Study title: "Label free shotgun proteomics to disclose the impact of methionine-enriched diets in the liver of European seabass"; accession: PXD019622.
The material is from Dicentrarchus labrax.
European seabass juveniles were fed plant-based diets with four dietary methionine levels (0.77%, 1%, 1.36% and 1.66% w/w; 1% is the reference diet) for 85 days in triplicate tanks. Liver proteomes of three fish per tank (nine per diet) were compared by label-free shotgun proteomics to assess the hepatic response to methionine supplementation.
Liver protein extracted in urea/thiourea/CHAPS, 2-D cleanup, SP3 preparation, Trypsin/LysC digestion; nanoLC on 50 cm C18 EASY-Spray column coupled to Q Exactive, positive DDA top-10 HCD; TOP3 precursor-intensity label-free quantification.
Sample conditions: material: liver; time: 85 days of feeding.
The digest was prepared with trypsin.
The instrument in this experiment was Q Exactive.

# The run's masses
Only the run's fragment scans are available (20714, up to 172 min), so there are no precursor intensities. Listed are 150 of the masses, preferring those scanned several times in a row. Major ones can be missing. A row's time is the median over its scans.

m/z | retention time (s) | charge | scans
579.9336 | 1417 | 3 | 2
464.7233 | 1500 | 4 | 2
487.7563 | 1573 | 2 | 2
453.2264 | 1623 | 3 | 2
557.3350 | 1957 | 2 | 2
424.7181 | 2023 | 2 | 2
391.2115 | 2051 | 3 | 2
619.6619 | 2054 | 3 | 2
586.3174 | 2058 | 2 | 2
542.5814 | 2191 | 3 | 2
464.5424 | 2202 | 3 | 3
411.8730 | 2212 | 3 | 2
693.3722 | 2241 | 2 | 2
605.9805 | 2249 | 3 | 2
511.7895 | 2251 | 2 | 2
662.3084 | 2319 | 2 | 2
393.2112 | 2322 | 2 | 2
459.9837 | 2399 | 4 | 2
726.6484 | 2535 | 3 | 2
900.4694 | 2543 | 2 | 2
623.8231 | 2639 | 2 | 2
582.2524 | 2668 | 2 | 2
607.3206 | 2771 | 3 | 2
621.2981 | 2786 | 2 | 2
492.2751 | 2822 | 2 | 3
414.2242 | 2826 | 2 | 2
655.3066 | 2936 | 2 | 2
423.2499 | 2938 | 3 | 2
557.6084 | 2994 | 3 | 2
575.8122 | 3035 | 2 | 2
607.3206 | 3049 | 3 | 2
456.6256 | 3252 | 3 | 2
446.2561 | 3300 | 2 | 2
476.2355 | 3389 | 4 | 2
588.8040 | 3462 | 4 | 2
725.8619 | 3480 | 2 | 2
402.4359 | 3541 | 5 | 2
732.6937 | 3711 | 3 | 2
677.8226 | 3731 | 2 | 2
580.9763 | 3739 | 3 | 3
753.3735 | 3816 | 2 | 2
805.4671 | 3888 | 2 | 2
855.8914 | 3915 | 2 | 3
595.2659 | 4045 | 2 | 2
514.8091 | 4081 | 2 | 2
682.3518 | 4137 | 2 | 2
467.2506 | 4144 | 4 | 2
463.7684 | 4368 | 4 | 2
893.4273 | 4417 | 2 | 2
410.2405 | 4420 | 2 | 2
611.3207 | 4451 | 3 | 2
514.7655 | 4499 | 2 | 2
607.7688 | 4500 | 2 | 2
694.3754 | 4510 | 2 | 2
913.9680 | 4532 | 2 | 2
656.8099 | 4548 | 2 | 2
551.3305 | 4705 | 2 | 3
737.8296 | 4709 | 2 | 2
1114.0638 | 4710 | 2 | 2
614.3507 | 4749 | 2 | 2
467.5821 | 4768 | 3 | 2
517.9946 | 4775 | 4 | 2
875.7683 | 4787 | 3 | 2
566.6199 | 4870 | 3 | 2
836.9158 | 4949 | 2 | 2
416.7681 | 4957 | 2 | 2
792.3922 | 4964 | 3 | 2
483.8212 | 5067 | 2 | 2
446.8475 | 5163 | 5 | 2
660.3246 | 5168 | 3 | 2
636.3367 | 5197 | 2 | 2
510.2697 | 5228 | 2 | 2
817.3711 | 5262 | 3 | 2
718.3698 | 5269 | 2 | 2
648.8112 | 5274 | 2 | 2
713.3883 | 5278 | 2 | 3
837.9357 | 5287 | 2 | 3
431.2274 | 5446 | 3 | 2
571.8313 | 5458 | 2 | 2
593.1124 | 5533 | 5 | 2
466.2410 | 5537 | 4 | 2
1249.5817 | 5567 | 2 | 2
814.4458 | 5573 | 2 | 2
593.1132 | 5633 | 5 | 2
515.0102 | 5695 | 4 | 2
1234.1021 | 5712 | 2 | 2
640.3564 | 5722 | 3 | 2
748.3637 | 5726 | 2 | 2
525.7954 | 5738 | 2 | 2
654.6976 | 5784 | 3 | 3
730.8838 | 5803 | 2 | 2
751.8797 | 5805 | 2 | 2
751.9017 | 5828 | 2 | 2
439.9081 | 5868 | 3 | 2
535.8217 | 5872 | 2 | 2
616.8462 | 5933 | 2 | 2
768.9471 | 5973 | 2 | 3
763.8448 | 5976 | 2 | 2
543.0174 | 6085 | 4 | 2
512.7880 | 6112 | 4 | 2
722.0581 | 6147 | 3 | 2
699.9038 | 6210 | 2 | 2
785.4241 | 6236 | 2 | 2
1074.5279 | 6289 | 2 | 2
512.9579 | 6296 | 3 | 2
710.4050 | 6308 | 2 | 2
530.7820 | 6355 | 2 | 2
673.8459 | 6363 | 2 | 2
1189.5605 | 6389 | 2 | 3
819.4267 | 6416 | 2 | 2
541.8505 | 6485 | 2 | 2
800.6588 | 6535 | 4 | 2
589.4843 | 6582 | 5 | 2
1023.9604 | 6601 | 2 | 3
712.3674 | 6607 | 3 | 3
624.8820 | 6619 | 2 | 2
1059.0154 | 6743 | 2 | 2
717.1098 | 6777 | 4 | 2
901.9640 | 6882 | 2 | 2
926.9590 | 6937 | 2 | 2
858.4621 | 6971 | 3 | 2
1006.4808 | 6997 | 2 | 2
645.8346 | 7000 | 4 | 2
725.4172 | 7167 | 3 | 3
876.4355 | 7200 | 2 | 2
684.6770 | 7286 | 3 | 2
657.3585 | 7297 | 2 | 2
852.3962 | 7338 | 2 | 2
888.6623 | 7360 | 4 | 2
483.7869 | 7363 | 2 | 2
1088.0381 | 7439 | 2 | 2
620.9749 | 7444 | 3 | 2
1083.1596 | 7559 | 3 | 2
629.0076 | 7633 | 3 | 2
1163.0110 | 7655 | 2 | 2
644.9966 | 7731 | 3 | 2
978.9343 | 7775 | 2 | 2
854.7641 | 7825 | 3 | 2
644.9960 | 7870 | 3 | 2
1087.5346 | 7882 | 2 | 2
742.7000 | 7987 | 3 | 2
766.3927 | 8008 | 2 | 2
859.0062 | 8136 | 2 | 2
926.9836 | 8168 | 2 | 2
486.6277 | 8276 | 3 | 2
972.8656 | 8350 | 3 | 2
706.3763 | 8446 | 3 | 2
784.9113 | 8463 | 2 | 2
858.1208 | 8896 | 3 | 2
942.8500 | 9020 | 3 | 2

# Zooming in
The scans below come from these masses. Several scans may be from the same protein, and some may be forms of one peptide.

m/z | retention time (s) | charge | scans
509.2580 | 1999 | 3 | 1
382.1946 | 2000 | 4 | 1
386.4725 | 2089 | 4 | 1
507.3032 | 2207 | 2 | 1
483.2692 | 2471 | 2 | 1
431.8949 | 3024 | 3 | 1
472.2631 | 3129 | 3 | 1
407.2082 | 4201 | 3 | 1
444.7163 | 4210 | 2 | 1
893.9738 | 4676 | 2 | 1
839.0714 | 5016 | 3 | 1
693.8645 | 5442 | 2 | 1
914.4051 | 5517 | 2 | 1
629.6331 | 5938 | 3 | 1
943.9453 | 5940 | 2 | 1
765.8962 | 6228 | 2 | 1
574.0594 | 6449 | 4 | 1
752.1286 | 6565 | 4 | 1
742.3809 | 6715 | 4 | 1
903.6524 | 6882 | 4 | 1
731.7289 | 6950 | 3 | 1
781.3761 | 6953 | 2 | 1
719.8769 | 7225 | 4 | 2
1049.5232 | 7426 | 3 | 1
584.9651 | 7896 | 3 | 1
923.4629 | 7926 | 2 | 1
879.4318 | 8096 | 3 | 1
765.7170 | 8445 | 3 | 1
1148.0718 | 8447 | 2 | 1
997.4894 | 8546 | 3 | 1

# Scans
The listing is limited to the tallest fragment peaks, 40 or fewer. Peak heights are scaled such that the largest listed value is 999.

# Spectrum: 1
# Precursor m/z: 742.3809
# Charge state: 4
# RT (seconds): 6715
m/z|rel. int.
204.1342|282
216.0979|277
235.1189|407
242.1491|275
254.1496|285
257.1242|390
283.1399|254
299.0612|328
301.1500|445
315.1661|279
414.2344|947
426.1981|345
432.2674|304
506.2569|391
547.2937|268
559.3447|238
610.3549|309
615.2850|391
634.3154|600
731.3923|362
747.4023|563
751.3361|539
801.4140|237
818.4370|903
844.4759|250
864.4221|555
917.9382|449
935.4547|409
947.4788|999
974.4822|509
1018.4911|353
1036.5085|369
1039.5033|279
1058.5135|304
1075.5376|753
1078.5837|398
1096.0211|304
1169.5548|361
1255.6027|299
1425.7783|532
Suggested sequence: N(deam)GKIPVNDEEQTNVPHIYAIGDILEGK picked at isotope +2 [strong, 90%]
Source protein: thioredoxin-disulfide reductase (NADPH) (A0A8C4EY79)
Fragment assignments:
204.13  y2
242.15  internal AIG
283.14  b3-H2O
301.15  b3
315.17  y3-H2O
414.23  b4
426.20  internal PVND
559.34  y5
610.35  b6
731.39  y7
844.48  y8
935.45  b17-NH3 2+
1078.58  y10
1169.55  y21-NH3 2+
1425.78  y13

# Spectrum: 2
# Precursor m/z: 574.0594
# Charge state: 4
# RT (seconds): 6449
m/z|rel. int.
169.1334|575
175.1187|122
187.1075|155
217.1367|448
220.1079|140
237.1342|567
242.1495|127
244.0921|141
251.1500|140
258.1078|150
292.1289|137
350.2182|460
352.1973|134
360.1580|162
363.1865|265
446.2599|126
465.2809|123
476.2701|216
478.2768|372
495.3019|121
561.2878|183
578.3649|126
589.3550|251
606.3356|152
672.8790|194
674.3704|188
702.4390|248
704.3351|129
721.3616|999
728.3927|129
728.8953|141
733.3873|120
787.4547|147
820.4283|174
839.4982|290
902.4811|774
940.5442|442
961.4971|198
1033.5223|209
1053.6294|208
Suggested sequence: VHLQQDVEGAYLTHLLLSEK [very strong, 99%]
Source protein: Cytochrome P450 family 27 subfamily A member 3 (A0A8C4FEL1)
Fragment assignments:
237.13  b2
242.15  internal LQ
244.09  internal QD
251.15  internal HL
258.11  internal EGA
292.13  internal GAY
350.22  b3
352.20  internal LTH
363.19  y3
465.28  internal LTHL
476.27  y4
478.28  b4
589.36  y5
606.34  b5
672.88  y12 2+
702.44  y6
704.34  b6-NH3
721.36  b6
728.39  y13-H2O 2+
728.90  y13-H2O 2+ M+1
820.43  b7
839.50  y7
940.54  y8
1053.63  y9

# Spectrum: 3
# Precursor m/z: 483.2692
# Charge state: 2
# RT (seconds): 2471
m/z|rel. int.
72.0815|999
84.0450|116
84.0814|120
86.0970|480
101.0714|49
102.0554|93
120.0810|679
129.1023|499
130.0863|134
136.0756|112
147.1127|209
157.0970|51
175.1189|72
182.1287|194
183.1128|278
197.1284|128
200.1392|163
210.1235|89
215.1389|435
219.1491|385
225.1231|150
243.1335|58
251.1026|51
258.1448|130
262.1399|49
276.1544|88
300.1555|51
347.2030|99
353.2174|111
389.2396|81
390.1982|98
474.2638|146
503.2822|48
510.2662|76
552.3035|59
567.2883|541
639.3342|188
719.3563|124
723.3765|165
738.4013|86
Suggested sequence: QVVSYLEK [very strong, 99%]
Source protein: Cytosolic non-specific dipeptidase (cndp2, A0A8C4EXP8)
Fragment assignments:
72.08  imm V
84.05  imm E-H2O
84.08  imm K-NH3
86.10  imm L/I
101.07  a1
102.06  imm E
129.10  y1-H2O
130.09  y1-NH3
136.08  imm Y
147.11  y1
200.14  a2
210.12  b2-H2O
258.14  y2-H2O
276.15  y2
389.24  y3
474.26  prec-H2O 2+
552.30  y4
639.33  y5
738.40  y6
Probably mixed in: ELGVGYATR (2+), giving y1 175.12, b2 243.13, b3 300.16, y3 347.20, y4 510.27, y5 567.29, y7 723.38

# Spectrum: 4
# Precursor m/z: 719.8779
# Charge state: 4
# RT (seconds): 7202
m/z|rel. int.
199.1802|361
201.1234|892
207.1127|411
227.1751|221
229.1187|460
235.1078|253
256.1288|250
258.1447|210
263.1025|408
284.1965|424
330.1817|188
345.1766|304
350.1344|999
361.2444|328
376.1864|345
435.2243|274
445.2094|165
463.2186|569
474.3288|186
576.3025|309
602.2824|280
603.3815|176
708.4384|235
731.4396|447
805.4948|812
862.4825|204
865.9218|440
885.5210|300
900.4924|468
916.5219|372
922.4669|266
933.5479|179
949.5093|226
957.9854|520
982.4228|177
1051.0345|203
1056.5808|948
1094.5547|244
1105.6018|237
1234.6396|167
Suggested sequence: ISFDLLSSVALSGTNHEGDQPPHLTLK [very strong, 99%]
Source protein: Electron transfer flavoprotein-ubiquinone oxidoreductase (etfdh, A0A8C4HPZ1)
Fragment assignments:
199.18  internal LL-CO
201.12  b2
207.11  internal SF-CO
227.18  internal LL
229.12  internal DL
235.11  internal SF
258.14  internal SVA
263.10  internal FD
284.20  internal VAL
330.18  b3-H2O
345.18  internal SSVA
350.13  internal SFD
361.24  y3
376.19  internal FDL
435.22  a4
445.21  b4-H2O
463.22  b4
474.33  y4
576.30  b5
708.44  y6
805.49  y7
865.92  y16 2+
916.52  y8-NH3
922.47  y17 2+
933.55  y8
957.99  y18 2+
1051.03  y20 2+
1094.55  y21 2+
1105.60  y10
1234.64  y11

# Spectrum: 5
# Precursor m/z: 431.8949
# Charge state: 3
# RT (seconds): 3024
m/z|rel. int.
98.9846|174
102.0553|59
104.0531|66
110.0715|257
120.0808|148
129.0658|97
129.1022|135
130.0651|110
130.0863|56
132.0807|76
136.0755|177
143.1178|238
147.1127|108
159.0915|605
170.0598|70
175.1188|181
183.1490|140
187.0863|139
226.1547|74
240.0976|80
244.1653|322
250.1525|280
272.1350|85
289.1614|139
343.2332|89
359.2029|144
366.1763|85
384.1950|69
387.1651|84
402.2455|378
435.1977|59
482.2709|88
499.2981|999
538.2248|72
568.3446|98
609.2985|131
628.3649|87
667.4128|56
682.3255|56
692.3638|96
Suggested sequence: VEHSVGWPLNR [very strong, 99%]
Source protein: Electron transfer flavoprotein-ubiquinone oxidoreductase (etfdh, A0A8C4HPZ1)
Fragment assignments:
102.06  imm E
110.07  imm H
159.09  imm W
175.12  y1
250.15  y4 2+
272.14  y2-NH3
289.16  y2
366.18  b3
402.25  y3
435.20  b4-H2O
482.27  y4-NH3
499.30  y4
609.30  b6

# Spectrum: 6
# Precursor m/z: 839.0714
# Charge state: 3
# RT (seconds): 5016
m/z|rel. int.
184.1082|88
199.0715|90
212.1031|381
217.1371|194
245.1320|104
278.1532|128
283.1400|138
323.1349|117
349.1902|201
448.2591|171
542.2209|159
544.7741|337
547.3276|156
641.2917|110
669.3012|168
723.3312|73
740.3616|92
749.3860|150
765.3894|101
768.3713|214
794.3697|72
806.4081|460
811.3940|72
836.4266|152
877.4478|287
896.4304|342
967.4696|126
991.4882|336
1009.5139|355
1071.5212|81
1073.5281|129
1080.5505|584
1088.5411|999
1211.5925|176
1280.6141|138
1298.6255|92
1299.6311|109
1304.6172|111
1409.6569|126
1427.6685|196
Suggested sequence: LMTGEHVGALAMSEPNAGSDVVAMK [very strong, 99%]
Source protein: Isovaleryl-CoA dehydrogenase, mitochondrial (ivd, A0A8C4HXF0)
Fragment assignments:
184.11  internal PN-CO
212.10  internal PN
217.14  a2
245.13  b2
278.15  y2
283.14  internal PNA
349.19  y3
448.26  y4
542.22  internal PNAGSD
544.77  y11 2+
547.33  y5
669.30  b6
749.39  y7
768.37  b7
806.41  y8
877.45  y9
896.43  b9
991.49  y10
1009.51  b10
1071.52  y11-NH3
1080.55  b11
1088.54  y11
1211.59  b12
1280.61  b13-H2O
1298.63  b13
1299.63  b13 M+1
1304.62  y13
1409.66  b14-H2O
1427.67  b14

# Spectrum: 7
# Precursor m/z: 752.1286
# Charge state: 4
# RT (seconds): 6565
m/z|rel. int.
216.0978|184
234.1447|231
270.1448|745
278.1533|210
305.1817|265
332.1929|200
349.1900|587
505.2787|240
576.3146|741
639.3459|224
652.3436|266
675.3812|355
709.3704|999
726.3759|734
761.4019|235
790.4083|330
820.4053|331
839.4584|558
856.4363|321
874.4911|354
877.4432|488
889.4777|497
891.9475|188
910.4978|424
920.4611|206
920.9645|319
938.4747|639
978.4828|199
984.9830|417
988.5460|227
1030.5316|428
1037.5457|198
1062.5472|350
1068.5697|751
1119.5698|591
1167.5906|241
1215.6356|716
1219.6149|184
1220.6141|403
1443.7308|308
Suggested sequence: LDNDRVIGFHYLGPNAGEVTQGFGVAMK [strong, 90%]
Source protein: thioredoxin-disulfide reductase (NADPH) (A0A8C4EY79)
Fragment assignments:
278.15  y2
349.19  y3
505.28  y5
652.34  y6
709.37  y7
790.41  b14-H2O 2+
820.41  y8-NH3
856.44  b15 2+
891.95  b16 2+
920.46  b17 2+
920.96  b17 2+ M+1
938.47  y9
984.98  b18 2+
1030.53  b9
1037.55  y10
1167.59  b10
1443.73  b12
Probably mixed in: STVFGTALSYTSLR (2+), giving y5 639.35, y6 726.38, y7 839.46, y8 910.50, y10 1068.57, y11 1215.64

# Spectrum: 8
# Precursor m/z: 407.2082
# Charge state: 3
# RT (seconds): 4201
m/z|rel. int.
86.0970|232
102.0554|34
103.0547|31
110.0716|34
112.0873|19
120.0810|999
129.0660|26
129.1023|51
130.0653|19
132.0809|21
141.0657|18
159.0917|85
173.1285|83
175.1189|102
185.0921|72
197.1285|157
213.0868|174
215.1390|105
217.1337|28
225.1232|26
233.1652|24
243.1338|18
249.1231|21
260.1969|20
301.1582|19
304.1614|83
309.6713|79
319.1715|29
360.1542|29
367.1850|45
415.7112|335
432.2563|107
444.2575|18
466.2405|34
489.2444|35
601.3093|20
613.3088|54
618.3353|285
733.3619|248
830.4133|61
Suggested sequence: ELFPDWKER [very strong, 99%]
Source protein: Electron transfer flavoprotein-ubiquinone oxidoreductase (etfdh, A0A8C4HPZ1)
Fragment assignments:
86.10  imm L/I
102.06  a1
112.09  imm R-NH3
120.08  imm F
159.09  imm W
175.12  y1
185.09  internal PD-CO
213.09  internal PD
215.14  a2
225.12  b2-H2O
243.13  b2
301.16  y4-NH3 2+
304.16  y2
309.67  y4 2+
360.15  internal FPD
367.19  y5 2+
415.71  y6 2+
432.26  y3
489.24  y7 2+
601.31  y4-NH3
618.34  y4
733.36  y5
830.41  y6

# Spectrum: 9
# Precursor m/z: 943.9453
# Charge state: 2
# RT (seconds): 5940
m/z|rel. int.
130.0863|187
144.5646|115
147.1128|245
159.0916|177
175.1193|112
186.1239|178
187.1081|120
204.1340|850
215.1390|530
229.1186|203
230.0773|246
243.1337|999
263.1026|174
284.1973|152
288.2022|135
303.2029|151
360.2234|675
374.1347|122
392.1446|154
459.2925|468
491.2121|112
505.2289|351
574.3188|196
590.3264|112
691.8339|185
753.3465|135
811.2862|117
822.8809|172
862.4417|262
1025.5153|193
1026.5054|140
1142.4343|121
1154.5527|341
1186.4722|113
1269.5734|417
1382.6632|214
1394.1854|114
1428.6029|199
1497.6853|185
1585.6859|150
Suggested sequence: IEFDLDEYC(cam)KDVGVGK [very strong, 99%]
Source protein: Cytosolic non-specific dipeptidase (cndp2, A0A8C4EXP8)
Fragment assignments:
130.09  y1-NH3
147.11  y1
186.12  y2-H2O
187.11  y2-NH3
204.13  y2
215.14  a2
229.12  internal DL
243.13  b2
263.10  internal FD
303.20  y3
360.22  y4
374.13  internal EFD-H2O
392.14  internal EFD
459.29  y5
491.21  internal FDLD
505.23  b4
574.32  y6
691.83  y12 2+
822.88  y14 2+
862.44  y8
1025.52  y9
1154.55  y10
1269.57  y11
1382.66  y12
1428.60  b11
1497.69  y13

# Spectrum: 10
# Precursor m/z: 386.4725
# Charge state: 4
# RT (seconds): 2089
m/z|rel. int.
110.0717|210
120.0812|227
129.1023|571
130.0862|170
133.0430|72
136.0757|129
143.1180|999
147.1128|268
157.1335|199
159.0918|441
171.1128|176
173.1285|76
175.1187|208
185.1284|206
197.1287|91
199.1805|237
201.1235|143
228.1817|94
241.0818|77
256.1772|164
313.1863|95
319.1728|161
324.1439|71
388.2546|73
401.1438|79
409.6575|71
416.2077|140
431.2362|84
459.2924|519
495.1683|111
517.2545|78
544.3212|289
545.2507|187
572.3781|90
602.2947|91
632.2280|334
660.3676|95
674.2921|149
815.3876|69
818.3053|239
Suggested sequence: RVC(cam)EEIAIIPSKK [very strong, 99%]
Source protein: Small ribosomal subunit protein eS17 (zgc:114188, A0A8P4KQ87)
Fragment assignments:
129.10  y1-H2O
130.09  y1-NH3
133.04  imm C(cam)
147.11  y1
228.18  a2
256.18  b2
313.19  internal PSK
416.21  b3
459.29  y4
517.25  a4
545.25  b4
572.38  y5
674.29  b5

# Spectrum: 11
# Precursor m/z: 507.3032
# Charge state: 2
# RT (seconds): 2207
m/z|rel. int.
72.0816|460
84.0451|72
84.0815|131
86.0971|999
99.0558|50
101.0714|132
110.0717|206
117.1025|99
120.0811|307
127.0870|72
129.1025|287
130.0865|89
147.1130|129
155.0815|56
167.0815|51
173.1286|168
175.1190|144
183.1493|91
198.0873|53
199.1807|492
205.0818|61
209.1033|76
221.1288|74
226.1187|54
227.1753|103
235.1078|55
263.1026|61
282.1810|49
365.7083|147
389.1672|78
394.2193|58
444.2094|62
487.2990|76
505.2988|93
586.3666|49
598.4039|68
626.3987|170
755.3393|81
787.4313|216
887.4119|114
Suggested sequence: ILGIAEELR [very weak, 15%]; IGLIAEELR [very weak, 10%]; KGEQITPIK [very weak, 10%]; something else [moderate, 65%]
Fragment assignments under the best match:
84.05  imm E-H2O
86.10  imm L/I
175.12  y1
199.18  a2
227.18  b2
365.71  y6 2+
394.22  y7 2+
787.43  y7

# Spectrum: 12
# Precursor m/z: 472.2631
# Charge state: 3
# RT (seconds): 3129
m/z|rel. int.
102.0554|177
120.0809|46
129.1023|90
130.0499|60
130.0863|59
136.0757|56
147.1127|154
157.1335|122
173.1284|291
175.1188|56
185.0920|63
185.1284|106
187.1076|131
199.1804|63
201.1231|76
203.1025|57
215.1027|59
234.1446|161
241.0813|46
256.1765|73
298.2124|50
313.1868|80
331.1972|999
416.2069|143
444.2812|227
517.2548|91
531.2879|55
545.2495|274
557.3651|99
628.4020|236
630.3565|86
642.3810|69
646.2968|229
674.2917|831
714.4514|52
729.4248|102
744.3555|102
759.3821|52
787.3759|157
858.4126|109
Relative to scan 10, this peptide measures about 128.09 Da lighter. The peaks in common include scan 10's b2, b3, b4, b5 and y1. Shifted by that mass: that scan's y4 to 331.20 (y3 here), y5 to 444.28 (y4 here).
Suggested sequence: RVC(cam)EEIAIIPSK [very strong, 99%]
Source protein: Small ribosomal subunit protein eS17 (zgc:114188, A0A8P4KQ87)
Fragment assignments:
102.06  imm E
120.08  b2-NH3 2+
129.10  y1-H2O
130.09  y1-NH3
147.11  y1
157.13  internal IA-CO
185.09  internal PS
185.13  internal IA
234.14  y2
256.18  b2
298.21  internal IAI
313.19  y3-H2O
331.20  y3
416.21  b3
444.28  y4
517.25  a4
545.25  b4
557.37  y5
628.40  y6
646.30  a5
674.29  b5
759.38  a6
787.38  b6
858.41  b7

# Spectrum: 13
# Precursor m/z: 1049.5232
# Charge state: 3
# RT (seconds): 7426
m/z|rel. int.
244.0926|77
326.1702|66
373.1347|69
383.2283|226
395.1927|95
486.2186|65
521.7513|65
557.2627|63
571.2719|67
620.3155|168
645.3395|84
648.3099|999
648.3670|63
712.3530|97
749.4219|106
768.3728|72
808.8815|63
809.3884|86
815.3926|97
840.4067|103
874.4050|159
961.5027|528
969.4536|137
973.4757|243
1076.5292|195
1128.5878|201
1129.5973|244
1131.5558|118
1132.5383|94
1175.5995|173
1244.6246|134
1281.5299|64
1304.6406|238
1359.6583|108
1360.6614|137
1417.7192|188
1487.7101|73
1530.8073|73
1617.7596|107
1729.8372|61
Suggested sequence: RDNYVPEVSALDQELIEVDPDTKEMLK [very strong, 99%]
Source protein: Small ribosomal subunit protein eS17 (zgc:114188, A0A8P4KQ87)
Fragment assignments:
244.09  internal DQ
326.17  internal VPE
373.13  internal DQE
486.22  internal LDQE
521.75  b9-H2O 2+
571.27  internal PDTKE
620.32  a5
648.31  b5
749.42  y6
808.88  b14 2+
809.39  b14 2+ M+1
874.41  b7
961.50  y8
973.48  b8
1076.53  y9
1175.60  y10
1244.62  b11
1304.64  y11
1359.66  b12
1360.66  b12 M+1
1417.72  y12
1487.71  b13
1530.81  y13
1729.84  b15

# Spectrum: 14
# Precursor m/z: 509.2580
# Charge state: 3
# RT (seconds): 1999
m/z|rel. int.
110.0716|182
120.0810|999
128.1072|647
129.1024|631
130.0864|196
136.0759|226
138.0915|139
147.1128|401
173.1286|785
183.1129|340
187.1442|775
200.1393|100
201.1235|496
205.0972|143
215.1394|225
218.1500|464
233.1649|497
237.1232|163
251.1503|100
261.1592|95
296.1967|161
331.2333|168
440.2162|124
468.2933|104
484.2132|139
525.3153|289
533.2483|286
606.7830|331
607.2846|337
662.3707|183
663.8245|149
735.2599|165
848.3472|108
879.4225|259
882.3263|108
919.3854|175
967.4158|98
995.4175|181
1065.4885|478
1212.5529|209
Suggested sequence: VTLFGEGC(cam)HGHLAK [very strong, 99%]
Source protein: Electron transfer flavoprotein-ubiquinone oxidoreductase (etfdh, A0A8C4HPZ1)
Fragment assignments:
110.07  imm H
120.08  imm F
129.10  y1-H2O
130.09  y1-NH3
147.11  y1
173.13  a2
183.11  b2-H2O
187.14  internal TL-CO
200.14  y2-H2O
201.12  b2
205.10  internal FG
215.14  internal TL
218.15  y2
233.16  internal LF-CO
251.15  internal HL
261.16  internal LF
296.20  b3-H2O
331.23  y3
440.22  y8 2+
468.29  y4
525.32  y5
533.25  y10 2+
606.78  y11 2+
607.28  y11 2+ M+1
662.37  y6
879.42  y8
1065.49  y10
1212.55  y11

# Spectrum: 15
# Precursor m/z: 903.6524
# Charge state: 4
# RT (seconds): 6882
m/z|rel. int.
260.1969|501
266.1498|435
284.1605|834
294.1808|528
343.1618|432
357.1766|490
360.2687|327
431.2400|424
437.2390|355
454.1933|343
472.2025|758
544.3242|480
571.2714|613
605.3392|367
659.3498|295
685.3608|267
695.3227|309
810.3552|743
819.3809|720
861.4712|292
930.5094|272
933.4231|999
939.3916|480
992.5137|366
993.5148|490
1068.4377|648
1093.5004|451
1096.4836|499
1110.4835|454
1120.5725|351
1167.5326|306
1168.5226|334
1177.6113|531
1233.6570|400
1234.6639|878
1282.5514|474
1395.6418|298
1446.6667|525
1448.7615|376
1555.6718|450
Suggested sequence: SPVPPLEEEDEEFDDTKVC(cam)LDAYNC(cam)DLHFK [strong, 90%]
Source protein: Heterogeneous nuclear ribonucleoprotein U (hnrnpub, A0A8C4DD42)
Fragment assignments:
266.15  b3-H2O
284.16  b3
294.18  y2
431.24  y3
437.24  internal PPLE
544.32  y4
659.35  y5
695.32  internal PPLEEE
819.38  y6
933.42  y7
1093.50  b10
1096.48  y8
1167.53  y9
1282.55  y10
1395.64  y11
1555.67  y12

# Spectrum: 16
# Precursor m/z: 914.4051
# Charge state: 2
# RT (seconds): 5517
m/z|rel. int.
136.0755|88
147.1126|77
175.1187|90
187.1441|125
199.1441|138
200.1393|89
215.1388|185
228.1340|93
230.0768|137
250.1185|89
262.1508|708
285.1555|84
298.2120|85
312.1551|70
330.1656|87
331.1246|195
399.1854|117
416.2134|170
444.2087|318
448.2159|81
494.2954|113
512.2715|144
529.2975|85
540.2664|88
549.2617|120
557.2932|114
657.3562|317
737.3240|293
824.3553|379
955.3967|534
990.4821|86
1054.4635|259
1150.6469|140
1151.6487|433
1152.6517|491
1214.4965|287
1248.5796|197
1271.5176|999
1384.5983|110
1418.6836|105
Suggested sequence: ITDNIGC(cam)VMSGMTADSR [very strong, 99%]
Source protein: Proteasome subunit alpha type (LOC127368311, A0A8P4GGS9)
Fragment assignments:
175.12  y1
187.14  a2
200.14  internal NI-CO
215.14  b2
228.13  internal NI
230.08  internal DN
262.15  y2
285.16  internal NIG
312.16  b3-H2O
330.17  b3
331.12  internal TDN
416.21  a4
444.21  b4
448.22  y4
529.30  a5
540.27  b5-NH3
549.26  y5
557.29  b5
737.32  y7
824.36  y8
955.40  y9
1054.46  y10
1214.50  y11
1271.52  y12
1384.60  y13

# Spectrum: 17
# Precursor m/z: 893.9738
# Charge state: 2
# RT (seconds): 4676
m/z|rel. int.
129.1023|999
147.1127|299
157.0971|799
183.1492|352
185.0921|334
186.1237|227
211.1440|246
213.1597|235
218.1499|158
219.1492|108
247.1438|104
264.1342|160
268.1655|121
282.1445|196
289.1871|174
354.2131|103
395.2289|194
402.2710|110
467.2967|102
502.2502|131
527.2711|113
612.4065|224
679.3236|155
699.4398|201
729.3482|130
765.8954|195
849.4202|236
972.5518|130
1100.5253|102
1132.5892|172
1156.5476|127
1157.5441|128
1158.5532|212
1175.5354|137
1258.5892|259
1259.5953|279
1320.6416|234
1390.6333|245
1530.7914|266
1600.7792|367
Suggested sequence: AGKPLGMC(cam)C(cam)ISPILAAK [very strong, 99%]
Source protein: Si:ch211-153b23.5 (A0A8C4EHH5)
Fragment assignments:
129.10  y1-H2O
147.11  y1
218.15  y2
268.17  internal PLG
289.19  y3
354.21  b4
402.27  y4
467.30  b5
612.41  y6
699.44  y7
765.90  y14 2+
972.55  y9
1132.59  y10
1175.54  b11
1320.64  y12
1530.79  y14

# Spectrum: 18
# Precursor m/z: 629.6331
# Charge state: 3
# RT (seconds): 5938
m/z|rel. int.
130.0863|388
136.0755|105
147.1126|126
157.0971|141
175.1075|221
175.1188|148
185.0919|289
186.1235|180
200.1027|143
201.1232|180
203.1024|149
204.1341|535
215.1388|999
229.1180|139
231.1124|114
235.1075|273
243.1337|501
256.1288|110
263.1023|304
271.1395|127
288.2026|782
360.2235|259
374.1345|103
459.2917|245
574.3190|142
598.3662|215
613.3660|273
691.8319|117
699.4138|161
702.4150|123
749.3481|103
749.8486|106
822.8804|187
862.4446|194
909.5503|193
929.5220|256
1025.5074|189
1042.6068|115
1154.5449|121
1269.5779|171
Same neutral mass as scan 9, in a different charge state and at about the same time. Recurring here: that scan's y5, y6, y8, y9, y10, y11, y12 2+ and y14 2+.
Suggested sequence: IEFDLDEYC(cam)KDVGVGK [very strong, 99%]
Source protein: Cytosolic non-specific dipeptidase (cndp2, A0A8C4EXP8)
Fragment assignments:
130.09  y1-NH3
136.08  imm Y
147.11  y1
157.10  internal VG
186.12  y2-H2O
201.12  internal DL-CO
204.13  y2
215.14  a2
229.12  internal DL
235.11  internal FD-CO
243.13  b2
263.10  internal FD
360.22  y4
459.29  y5
574.32  y6
691.83  y12 2+
702.42  y7
749.35  y13 2+
749.85  y13 2+ M+1
822.88  y14 2+
862.44  y8
1025.51  y9
1154.54  y10
1269.58  y11

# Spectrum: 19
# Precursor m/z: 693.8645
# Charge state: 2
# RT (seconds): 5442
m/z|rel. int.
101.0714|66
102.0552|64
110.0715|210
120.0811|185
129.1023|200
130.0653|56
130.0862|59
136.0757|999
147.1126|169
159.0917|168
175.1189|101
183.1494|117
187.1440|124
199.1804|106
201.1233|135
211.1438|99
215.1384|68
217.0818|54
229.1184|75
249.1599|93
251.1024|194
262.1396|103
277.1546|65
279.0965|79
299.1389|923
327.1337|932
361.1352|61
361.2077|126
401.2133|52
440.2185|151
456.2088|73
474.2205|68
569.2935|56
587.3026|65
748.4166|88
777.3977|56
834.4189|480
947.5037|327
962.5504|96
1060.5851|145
Suggested sequence: YYILGSDTIVDK [very strong, 99%]
Source protein: Heterogeneous nuclear ribonucleoprotein U (hnrnpub, A0A8C4DD42)
Fragment assignments:
129.10  y1-H2O
130.09  y1-NH3
136.08  imm Y
147.11  y1
187.14  internal TI-CO
215.14  internal TI
217.08  internal DT
249.16  internal YI-CO
262.14  y2
277.15  internal YI
299.14  a2
327.13  b2
361.14  internal GSDT
361.21  y3
440.22  b3
777.40  y7
834.42  y8
947.50  y9
1060.59  y10

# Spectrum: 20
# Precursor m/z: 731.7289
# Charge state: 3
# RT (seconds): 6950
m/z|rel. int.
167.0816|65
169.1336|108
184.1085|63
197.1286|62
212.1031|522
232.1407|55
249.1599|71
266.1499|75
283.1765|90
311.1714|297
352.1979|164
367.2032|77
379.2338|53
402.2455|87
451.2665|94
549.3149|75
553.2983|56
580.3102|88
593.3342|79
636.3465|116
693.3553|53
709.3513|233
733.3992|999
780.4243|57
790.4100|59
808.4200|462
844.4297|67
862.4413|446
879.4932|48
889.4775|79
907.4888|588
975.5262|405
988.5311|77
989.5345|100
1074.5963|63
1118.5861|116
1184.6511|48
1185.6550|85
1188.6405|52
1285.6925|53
Suggested sequence: TLHVEEVVPNVIEPSFGIGR picked at isotope +1 [strong, 90%]
Source protein: Glycine--tRNA ligase (A0A8C4FCL3)
Fragment assignments:
184.11  internal PN-CO
197.13  b2-H2O
212.10  internal PN
232.14  y2
311.17  internal VPN
352.20  b3
367.20  y7 2+
402.25  y4
451.27  b4
549.31  y5
553.30  internal PNVIE
580.31  b5
636.35  y6
709.35  b6
733.40  y7
780.42  a7
790.41  b7-H2O
808.42  b7
844.43  y8-H2O
862.44  y8
879.49  a8
889.48  b8-H2O
907.49  b8
975.53  y9
1074.60  y10
1118.59  b10
1188.64  y11
1285.69  y12

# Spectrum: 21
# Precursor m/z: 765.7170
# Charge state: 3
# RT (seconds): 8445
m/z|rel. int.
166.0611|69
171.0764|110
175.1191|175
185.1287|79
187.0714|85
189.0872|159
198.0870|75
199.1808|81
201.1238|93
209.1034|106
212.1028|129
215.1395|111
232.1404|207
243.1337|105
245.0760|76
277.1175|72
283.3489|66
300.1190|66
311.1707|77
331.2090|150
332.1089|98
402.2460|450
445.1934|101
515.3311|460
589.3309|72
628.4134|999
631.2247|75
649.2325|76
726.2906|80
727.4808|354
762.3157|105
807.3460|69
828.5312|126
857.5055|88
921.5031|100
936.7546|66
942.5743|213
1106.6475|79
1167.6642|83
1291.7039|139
Suggested sequence: STESDEIIEGEYNTVLIAVGR [very strong, 99%]
Source protein: thioredoxin-disulfide reductase (NADPH) (A0A8C4EY79)
Fragment assignments:
171.08  b2-H2O
175.12  y1
185.13  internal IA
187.07  internal EG
189.09  b2
201.12  internal TV
215.14  internal EI-CO
232.14  y2
243.13  internal EI
245.08  internal DE
300.12  b3-H2O
331.21  y3
332.11  internal ESD
402.25  y4
445.19  internal SDEI
515.33  y5
628.41  y6
631.22  b6-H2O
649.23  b6
727.48  y7
762.32  b7
828.53  y8
942.57  y9
1291.70  y12

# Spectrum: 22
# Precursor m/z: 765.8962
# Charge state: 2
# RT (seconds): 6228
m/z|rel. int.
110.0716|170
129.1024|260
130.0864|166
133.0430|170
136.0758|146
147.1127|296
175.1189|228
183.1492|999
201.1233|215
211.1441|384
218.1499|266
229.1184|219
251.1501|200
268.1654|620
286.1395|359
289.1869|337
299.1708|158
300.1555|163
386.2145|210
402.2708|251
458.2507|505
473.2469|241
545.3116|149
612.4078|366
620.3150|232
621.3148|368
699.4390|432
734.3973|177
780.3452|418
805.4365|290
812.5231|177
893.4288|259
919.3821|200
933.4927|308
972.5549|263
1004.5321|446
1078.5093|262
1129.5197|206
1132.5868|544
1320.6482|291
Relative to scan 17, the neutral mass is about 256.16 Da lighter. Shared peaks include that scan's y2, y3, y4, y6, y7, y9, y10 and y12. Moved by the same mass: that scan's b5 to 211.14 (b2 here), b11 to 919.38 (b8 here).
Suggested sequence: PLGMC(cam)C(cam)ISPILAAK [very strong, 99%]
Source protein: Si:ch211-153b23.5 (A0A8C4EHH5)
Fragment assignments:
129.10  y1-H2O
130.09  y1-NH3
133.04  imm C(cam)
147.11  y1
183.15  a2
201.12  y2-NH3
211.14  b2
218.15  y2
268.17  b3
289.19  y3
402.27  y4
612.41  y6
699.44  y7
812.52  y8
919.38  b8
972.55  y9
1129.52  b10
1132.59  y10
1320.65  y12

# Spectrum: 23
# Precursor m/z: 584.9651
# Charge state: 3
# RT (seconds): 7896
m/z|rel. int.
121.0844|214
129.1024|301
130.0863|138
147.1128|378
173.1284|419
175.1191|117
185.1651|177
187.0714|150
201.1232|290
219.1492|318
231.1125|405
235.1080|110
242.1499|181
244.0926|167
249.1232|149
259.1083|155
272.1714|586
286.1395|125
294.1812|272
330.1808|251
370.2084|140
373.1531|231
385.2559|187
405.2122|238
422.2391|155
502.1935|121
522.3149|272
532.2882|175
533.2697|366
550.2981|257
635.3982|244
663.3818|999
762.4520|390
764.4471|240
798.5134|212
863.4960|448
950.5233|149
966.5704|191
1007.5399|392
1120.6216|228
Suggested sequence: EFNEEGALTVLQQFK [very strong, 99%]
Source protein: RRM domain-containing protein (LOC127357946, A0A8C4DVD7)
Fragment assignments:
129.10  y1-H2O
130.09  y1-NH3
147.11  y1
173.13  internal TV-CO
187.07  internal EG
201.12  internal TV
242.15  internal LQ
244.09  internal NE
249.12  a2
259.11  b2-H2O
294.18  y2
370.21  internal LQQ
373.15  b3-H2O
405.21  y3-NH3
422.24  y3
502.19  b4-H2O
532.29  y4-H2O
533.27  y4-NH3
550.30  y4
663.38  y5
762.45  y6
863.50  y7

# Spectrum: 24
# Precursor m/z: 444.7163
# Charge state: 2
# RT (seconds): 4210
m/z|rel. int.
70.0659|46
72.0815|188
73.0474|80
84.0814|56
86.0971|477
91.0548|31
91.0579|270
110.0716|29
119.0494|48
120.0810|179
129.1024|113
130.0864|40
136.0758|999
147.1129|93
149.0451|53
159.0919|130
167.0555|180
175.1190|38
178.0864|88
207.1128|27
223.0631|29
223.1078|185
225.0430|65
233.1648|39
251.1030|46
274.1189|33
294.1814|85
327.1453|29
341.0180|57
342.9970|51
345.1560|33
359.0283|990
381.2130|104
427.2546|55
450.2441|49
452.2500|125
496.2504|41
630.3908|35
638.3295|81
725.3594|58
Suggested sequence: YSWASFK [very strong, 99%]
Source protein: Heterogeneous nuclear ribonucleoprotein U (hnrnpub, A0A8C4DD42)
Fragment assignments:
84.08  imm K-NH3
120.08  imm F
129.10  y1-H2O
130.09  y1-NH3
136.08  imm Y
147.11  y1
159.09  imm W
223.11  a2
251.10  b2
294.18  y2
327.15  internal SWA-H2O
345.16  internal SWA
381.21  y3
452.25  y4
638.33  y5
725.36  y6

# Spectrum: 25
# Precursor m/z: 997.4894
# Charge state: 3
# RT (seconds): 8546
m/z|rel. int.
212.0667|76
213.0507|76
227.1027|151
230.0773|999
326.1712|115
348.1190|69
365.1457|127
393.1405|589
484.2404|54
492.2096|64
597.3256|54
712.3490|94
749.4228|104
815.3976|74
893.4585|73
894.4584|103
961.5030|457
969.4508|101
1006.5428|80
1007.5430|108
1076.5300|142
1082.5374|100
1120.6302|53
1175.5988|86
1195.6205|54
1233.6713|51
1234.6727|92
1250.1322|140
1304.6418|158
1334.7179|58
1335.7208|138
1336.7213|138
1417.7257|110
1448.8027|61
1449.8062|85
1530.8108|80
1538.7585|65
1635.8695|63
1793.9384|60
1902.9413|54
Compared with scan 13, this peptide measures about 156.10 Da lighter. Shared peaks include scan 13's y6, y8, y9, y10, y11, y12 and y13. Shifted by that mass: scan 13's b5 to 492.21 (b4 here).
Suggested sequence: DNYVPEVSALDQELIEVDPDTKEMLK [strong, 90%]
Source protein: Small ribosomal subunit protein eS17 (zgc:114188, A0A8P4KQ87)
Fragment assignments:
212.07  b2-H2O
213.05  b2-NH3
227.10  internal PE
230.08  b2
326.17  internal VPE
365.15  a3
393.14  b3
484.24  internal PEVSA
492.21  b4
597.33  internal PEVSAL
749.42  y6
894.46  y15 2+
961.50  y8
1076.53  y9
1175.60  y10
1250.13  y22 2+
1304.64  y11
1417.73  y12
1530.81  y13
1902.94  y16

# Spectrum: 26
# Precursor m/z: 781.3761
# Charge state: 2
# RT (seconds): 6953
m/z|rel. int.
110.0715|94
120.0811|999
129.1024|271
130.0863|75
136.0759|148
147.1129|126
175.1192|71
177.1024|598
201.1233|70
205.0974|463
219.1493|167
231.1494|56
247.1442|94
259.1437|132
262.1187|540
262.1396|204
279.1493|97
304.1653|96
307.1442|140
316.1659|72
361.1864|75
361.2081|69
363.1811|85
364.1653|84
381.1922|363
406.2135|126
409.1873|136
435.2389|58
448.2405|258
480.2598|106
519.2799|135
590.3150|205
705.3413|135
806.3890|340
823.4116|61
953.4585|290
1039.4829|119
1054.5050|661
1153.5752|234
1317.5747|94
Suggested sequence: GFGFVTFTDAASVDK [strong, 90%]
Source protein: RNA-binding protein Musashi homolog 2 (LOC127363455, A0A8C4HZS3)
Fragment assignments:
120.08  imm F
129.10  y1-H2O
130.09  y1-NH3
147.11  y1
177.10  a2
201.12  internal VT
205.10  b2
219.15  internal FV-CO
247.14  internal FV
262.12  b3
262.14  y2
304.17  internal GFV
361.21  y3
381.19  a4
409.19  b4
448.24  y4
519.28  y5
590.32  y6
705.34  y7
806.39  y8
953.46  y9
1054.51  y10
1153.58  y11

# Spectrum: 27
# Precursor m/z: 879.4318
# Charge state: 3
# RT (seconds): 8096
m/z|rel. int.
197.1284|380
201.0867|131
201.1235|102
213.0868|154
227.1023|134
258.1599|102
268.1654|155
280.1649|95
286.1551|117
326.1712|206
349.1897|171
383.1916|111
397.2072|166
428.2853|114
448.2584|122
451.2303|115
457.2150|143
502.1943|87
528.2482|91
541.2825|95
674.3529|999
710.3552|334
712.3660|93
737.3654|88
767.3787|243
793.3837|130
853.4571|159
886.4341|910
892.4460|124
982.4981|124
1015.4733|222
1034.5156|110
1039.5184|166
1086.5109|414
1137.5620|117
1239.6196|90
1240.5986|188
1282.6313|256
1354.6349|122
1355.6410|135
Suggested sequence: VWGNPVTVEWADPVAEPDPEVMAK [very strong, 99%]
Source protein: RRM domain-containing protein (LOC127357946, A0A8C4DVD7)
Fragment assignments:
197.13  internal PV
201.09  internal AE
201.12  y2-NH3
213.09  internal DP
227.10  internal EP
258.16  a2
268.17  internal PVA
286.16  b2
326.17  internal PEV
349.19  y3
383.19  internal ADPV
397.21  internal PVAE
448.26  y4
457.22  b4
502.19  internal EWAD
528.25  internal PEVMA
674.35  y6
712.37  internal PVTVEW
737.37  b7-NH3
853.46  b8
886.43  y8
982.50  b9
1015.47  y9
1086.51  y10
1239.62  b11
1282.63  y12
1354.63  b12
1355.64  b12 M+1

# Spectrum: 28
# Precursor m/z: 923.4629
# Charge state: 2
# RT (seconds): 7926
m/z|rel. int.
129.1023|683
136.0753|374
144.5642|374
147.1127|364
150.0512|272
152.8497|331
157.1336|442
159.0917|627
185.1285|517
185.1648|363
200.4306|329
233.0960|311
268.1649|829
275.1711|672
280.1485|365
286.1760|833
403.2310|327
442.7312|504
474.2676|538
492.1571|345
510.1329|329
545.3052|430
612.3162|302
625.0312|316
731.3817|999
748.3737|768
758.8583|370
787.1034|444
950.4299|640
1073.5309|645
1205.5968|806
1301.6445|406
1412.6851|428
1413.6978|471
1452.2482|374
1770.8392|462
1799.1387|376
Suggested sequence: ALTMQDLDNIWAAQAGK [very strong, 99%]
Source protein: ubiquitinyl hydrolase 1 (usp9, A0A8C4GNU2)
Fragment assignments:
129.10  y1-H2O
147.11  y1
157.13  a2
159.09  imm W
185.13  b2
233.10  internal TM
268.16  b3-H2O
275.17  y3
286.18  b3
403.23  y4
474.27  y5
545.31  y6
731.38  y7
1073.53  y10
1412.69  y13-NH3
1413.70  y13-NH3 M+1

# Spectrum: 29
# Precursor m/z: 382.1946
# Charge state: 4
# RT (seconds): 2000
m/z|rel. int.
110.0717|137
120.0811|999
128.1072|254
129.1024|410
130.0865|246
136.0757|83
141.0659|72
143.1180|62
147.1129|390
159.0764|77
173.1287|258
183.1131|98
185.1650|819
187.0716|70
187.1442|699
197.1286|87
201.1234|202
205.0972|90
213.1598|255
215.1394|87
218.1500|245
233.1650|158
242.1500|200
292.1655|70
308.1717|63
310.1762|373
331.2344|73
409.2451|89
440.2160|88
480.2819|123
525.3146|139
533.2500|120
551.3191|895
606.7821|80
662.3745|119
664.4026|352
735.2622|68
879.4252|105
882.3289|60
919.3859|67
Same neutral mass as scan 14, in a different charge state and at about the same time. Recurring here: scan 14's y2, y3, y5, y6, y8, y8 2+, y10 2+ and y11 2+.
Suggested sequence: VTLFGEGC(cam)HGHLAK [very strong, 99%]
Source protein: Electron transfer flavoprotein-ubiquinone oxidoreductase (etfdh, A0A8C4HPZ1)
Fragment assignments:
110.07  imm H
120.08  imm F
129.10  y1-H2O
130.09  y1-NH3
147.11  y1
173.13  a2
183.11  b2-H2O
201.12  b2
218.15  y2
308.17  internal GHL
331.23  y3
440.22  y8 2+
525.31  y5
533.25  y10 2+
606.78  y11 2+
662.37  y6
879.43  y8

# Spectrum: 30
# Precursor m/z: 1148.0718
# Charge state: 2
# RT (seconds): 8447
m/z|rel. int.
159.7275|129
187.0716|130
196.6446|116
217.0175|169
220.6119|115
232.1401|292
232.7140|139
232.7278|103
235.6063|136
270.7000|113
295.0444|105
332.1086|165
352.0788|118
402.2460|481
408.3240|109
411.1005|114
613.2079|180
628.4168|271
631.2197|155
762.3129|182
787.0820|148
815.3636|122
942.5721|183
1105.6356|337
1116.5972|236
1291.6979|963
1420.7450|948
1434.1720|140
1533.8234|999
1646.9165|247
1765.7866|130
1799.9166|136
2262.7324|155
The same neutral mass as scan 21, in a different charge state and at about the same time. The peaks in common include scan 21's b7, y2, y4, y6, y9 and y12.
Suggested sequence: STESDEIIEGEYNTVLIAVGR [strong, 90%]
Source protein: thioredoxin-disulfide reductase (NADPH) (A0A8C4EY79)
Fragment assignments:
187.07  internal EG
232.14  y2
332.11  internal ESD
402.25  y4
628.42  y6
631.22  b6-H2O
762.31  b7
942.57  y9
1105.64  y10
1291.70  y12
1420.75  y13
1533.82  y14
1646.92  y15

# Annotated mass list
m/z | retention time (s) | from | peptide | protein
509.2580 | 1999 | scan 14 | VTLFGEGC(cam)HGHLAK | etfdh
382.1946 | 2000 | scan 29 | VTLFGEGC(cam)HGHLAK | etfdh
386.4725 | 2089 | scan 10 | RVC(cam)EEIAIIPSKK | Small ribosomal subunit protein eS17 (A0A8P4KQ87)
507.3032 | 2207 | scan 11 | ILGIAEELR (only a guess) | -
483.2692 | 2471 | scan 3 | QVVSYLEK | cndp2
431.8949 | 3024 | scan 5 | VEHSVGWPLNR | etfdh
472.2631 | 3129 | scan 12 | RVC(cam)EEIAIIPSK | Small ribosomal subunit protein eS17 (A0A8P4KQ87)
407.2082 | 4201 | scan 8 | ELFPDWKER | etfdh
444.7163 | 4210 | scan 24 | YSWASFK | hnrnpub
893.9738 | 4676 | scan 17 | AGKPLGMC(cam)C(cam)ISPILAAK | Si:ch211-153b23.5 (A0A8C4EHH5)
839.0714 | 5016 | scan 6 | LMTGEHVGALAMSEPNAGSDVVAMK | ivd
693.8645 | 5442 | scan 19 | YYILGSDTIVDK | hnrnpub
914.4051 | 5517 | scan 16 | ITDNIGC(cam)VMSGMTADSR | Proteasome subunit alpha type (A0A8P4GGS9)
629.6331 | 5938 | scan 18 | IEFDLDEYC(cam)KDVGVGK | cndp2
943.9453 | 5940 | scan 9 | IEFDLDEYC(cam)KDVGVGK | cndp2
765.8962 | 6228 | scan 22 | PLGMC(cam)C(cam)ISPILAAK | Si:ch211-153b23.5 (A0A8C4EHH5)
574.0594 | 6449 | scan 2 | VHLQQDVEGAYLTHLLLSEK | Cytochrome P450 family 27 subfamily A member 3 (A0A8C4FEL1)
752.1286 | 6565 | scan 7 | LDNDRVIGFHYLGPNAGEVTQGFGVAMK | thioredoxin-disulfide reductase (NADPH) (A0A8C4EY79)
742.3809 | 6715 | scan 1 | N(deam)GKIPVNDEEQTNVPHIYAIGDILEGK picked at isotope +2 | thioredoxin-disulfide reductase (NADPH) (A0A8C4EY79)
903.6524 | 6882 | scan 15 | SPVPPLEEEDEEFDDTKVC(cam)LDAYNC(cam)DLHFK | hnrnpub
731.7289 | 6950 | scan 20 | TLHVEEVVPNVIEPSFGIGR picked at isotope +1 | Glycine--tRNA ligase (A0A8C4FCL3)
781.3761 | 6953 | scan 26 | GFGFVTFTDAASVDK | RNA-binding protein Musashi homolog 2 (A0A8C4HZS3)
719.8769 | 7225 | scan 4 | ISFDLLSSVALSGTNHEGDQPPHLTLK | etfdh
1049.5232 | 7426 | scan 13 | RDNYVPEVSALDQELIEVDPDTKEMLK | Small ribosomal subunit protein eS17 (A0A8P4KQ87)
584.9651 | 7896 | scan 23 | EFNEEGALTVLQQFK | RRM domain-containing protein (A0A8C4DVD7)
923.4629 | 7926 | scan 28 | ALTMQDLDNIWAAQAGK | usp9
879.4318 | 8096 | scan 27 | VWGNPVTVEWADPVAEPDPEVMAK | RRM domain-containing protein (A0A8C4DVD7)
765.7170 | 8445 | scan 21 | STESDEIIEGEYNTVLIAVGR | thioredoxin-disulfide reductase (NADPH) (A0A8C4EY79)
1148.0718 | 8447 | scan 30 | STESDEIIEGEYNTVLIAVGR | thioredoxin-disulfide reductase (NADPH) (A0A8C4EY79)
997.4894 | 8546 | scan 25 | DNYVPEVSALDQELIEVDPDTKEMLK | Small ribosomal subunit protein eS17 (A0A8P4KQ87)

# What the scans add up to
- Scans 1, 7, 21 and 30: 3 peptides of thioredoxin-disulfide reductase (NADPH) (A0A8C4EY79). These scans cover residues 376-396, 416-442 and 533-560 of its 602 residues.
- Scans 3, 9 and 18: 2 peptides of Cytosolic non-specific dipeptidase (cndp2, A0A8C4EXP8). These scans cover residues 280-295 and 356-363 of its 469 residues.
- Scans 4, 5, 8, 14 and 29: 4 peptides of Electron transfer flavoprotein-ubiquinone oxidoreductase (etfdh, A0A8C4HPZ1). These scans cover residues 133-141, 248-261, 298-308 and 521-547 of its 624 residues.
- Scans 10, 12, 13 and 25: 4 peptides of Small ribosomal subunit protein eS17 (zgc:114188, A0A8P4KQ87). These scans cover residues 33-45 and 81-107 of its 134 residues.
- Scans 15, 19 and 24: 3 peptides of Heterogeneous nuclear ribonucleoprotein U (hnrnpub, A0A8C4DD42). These scans cover residues 192-228 and 453-464 of its 813 residues.
- Scans 17 and 22: 2 peptides of Si:ch211-153b23.5 (A0A8C4EHH5). These scans cover residues 128-144 of its 271 residues.
- Scans 23 and 27: 2 peptides of RRM domain-containing protein (LOC127357946, A0A8C4DVD7). These scans cover residues 96-110 and 342-365 of its 657 residues.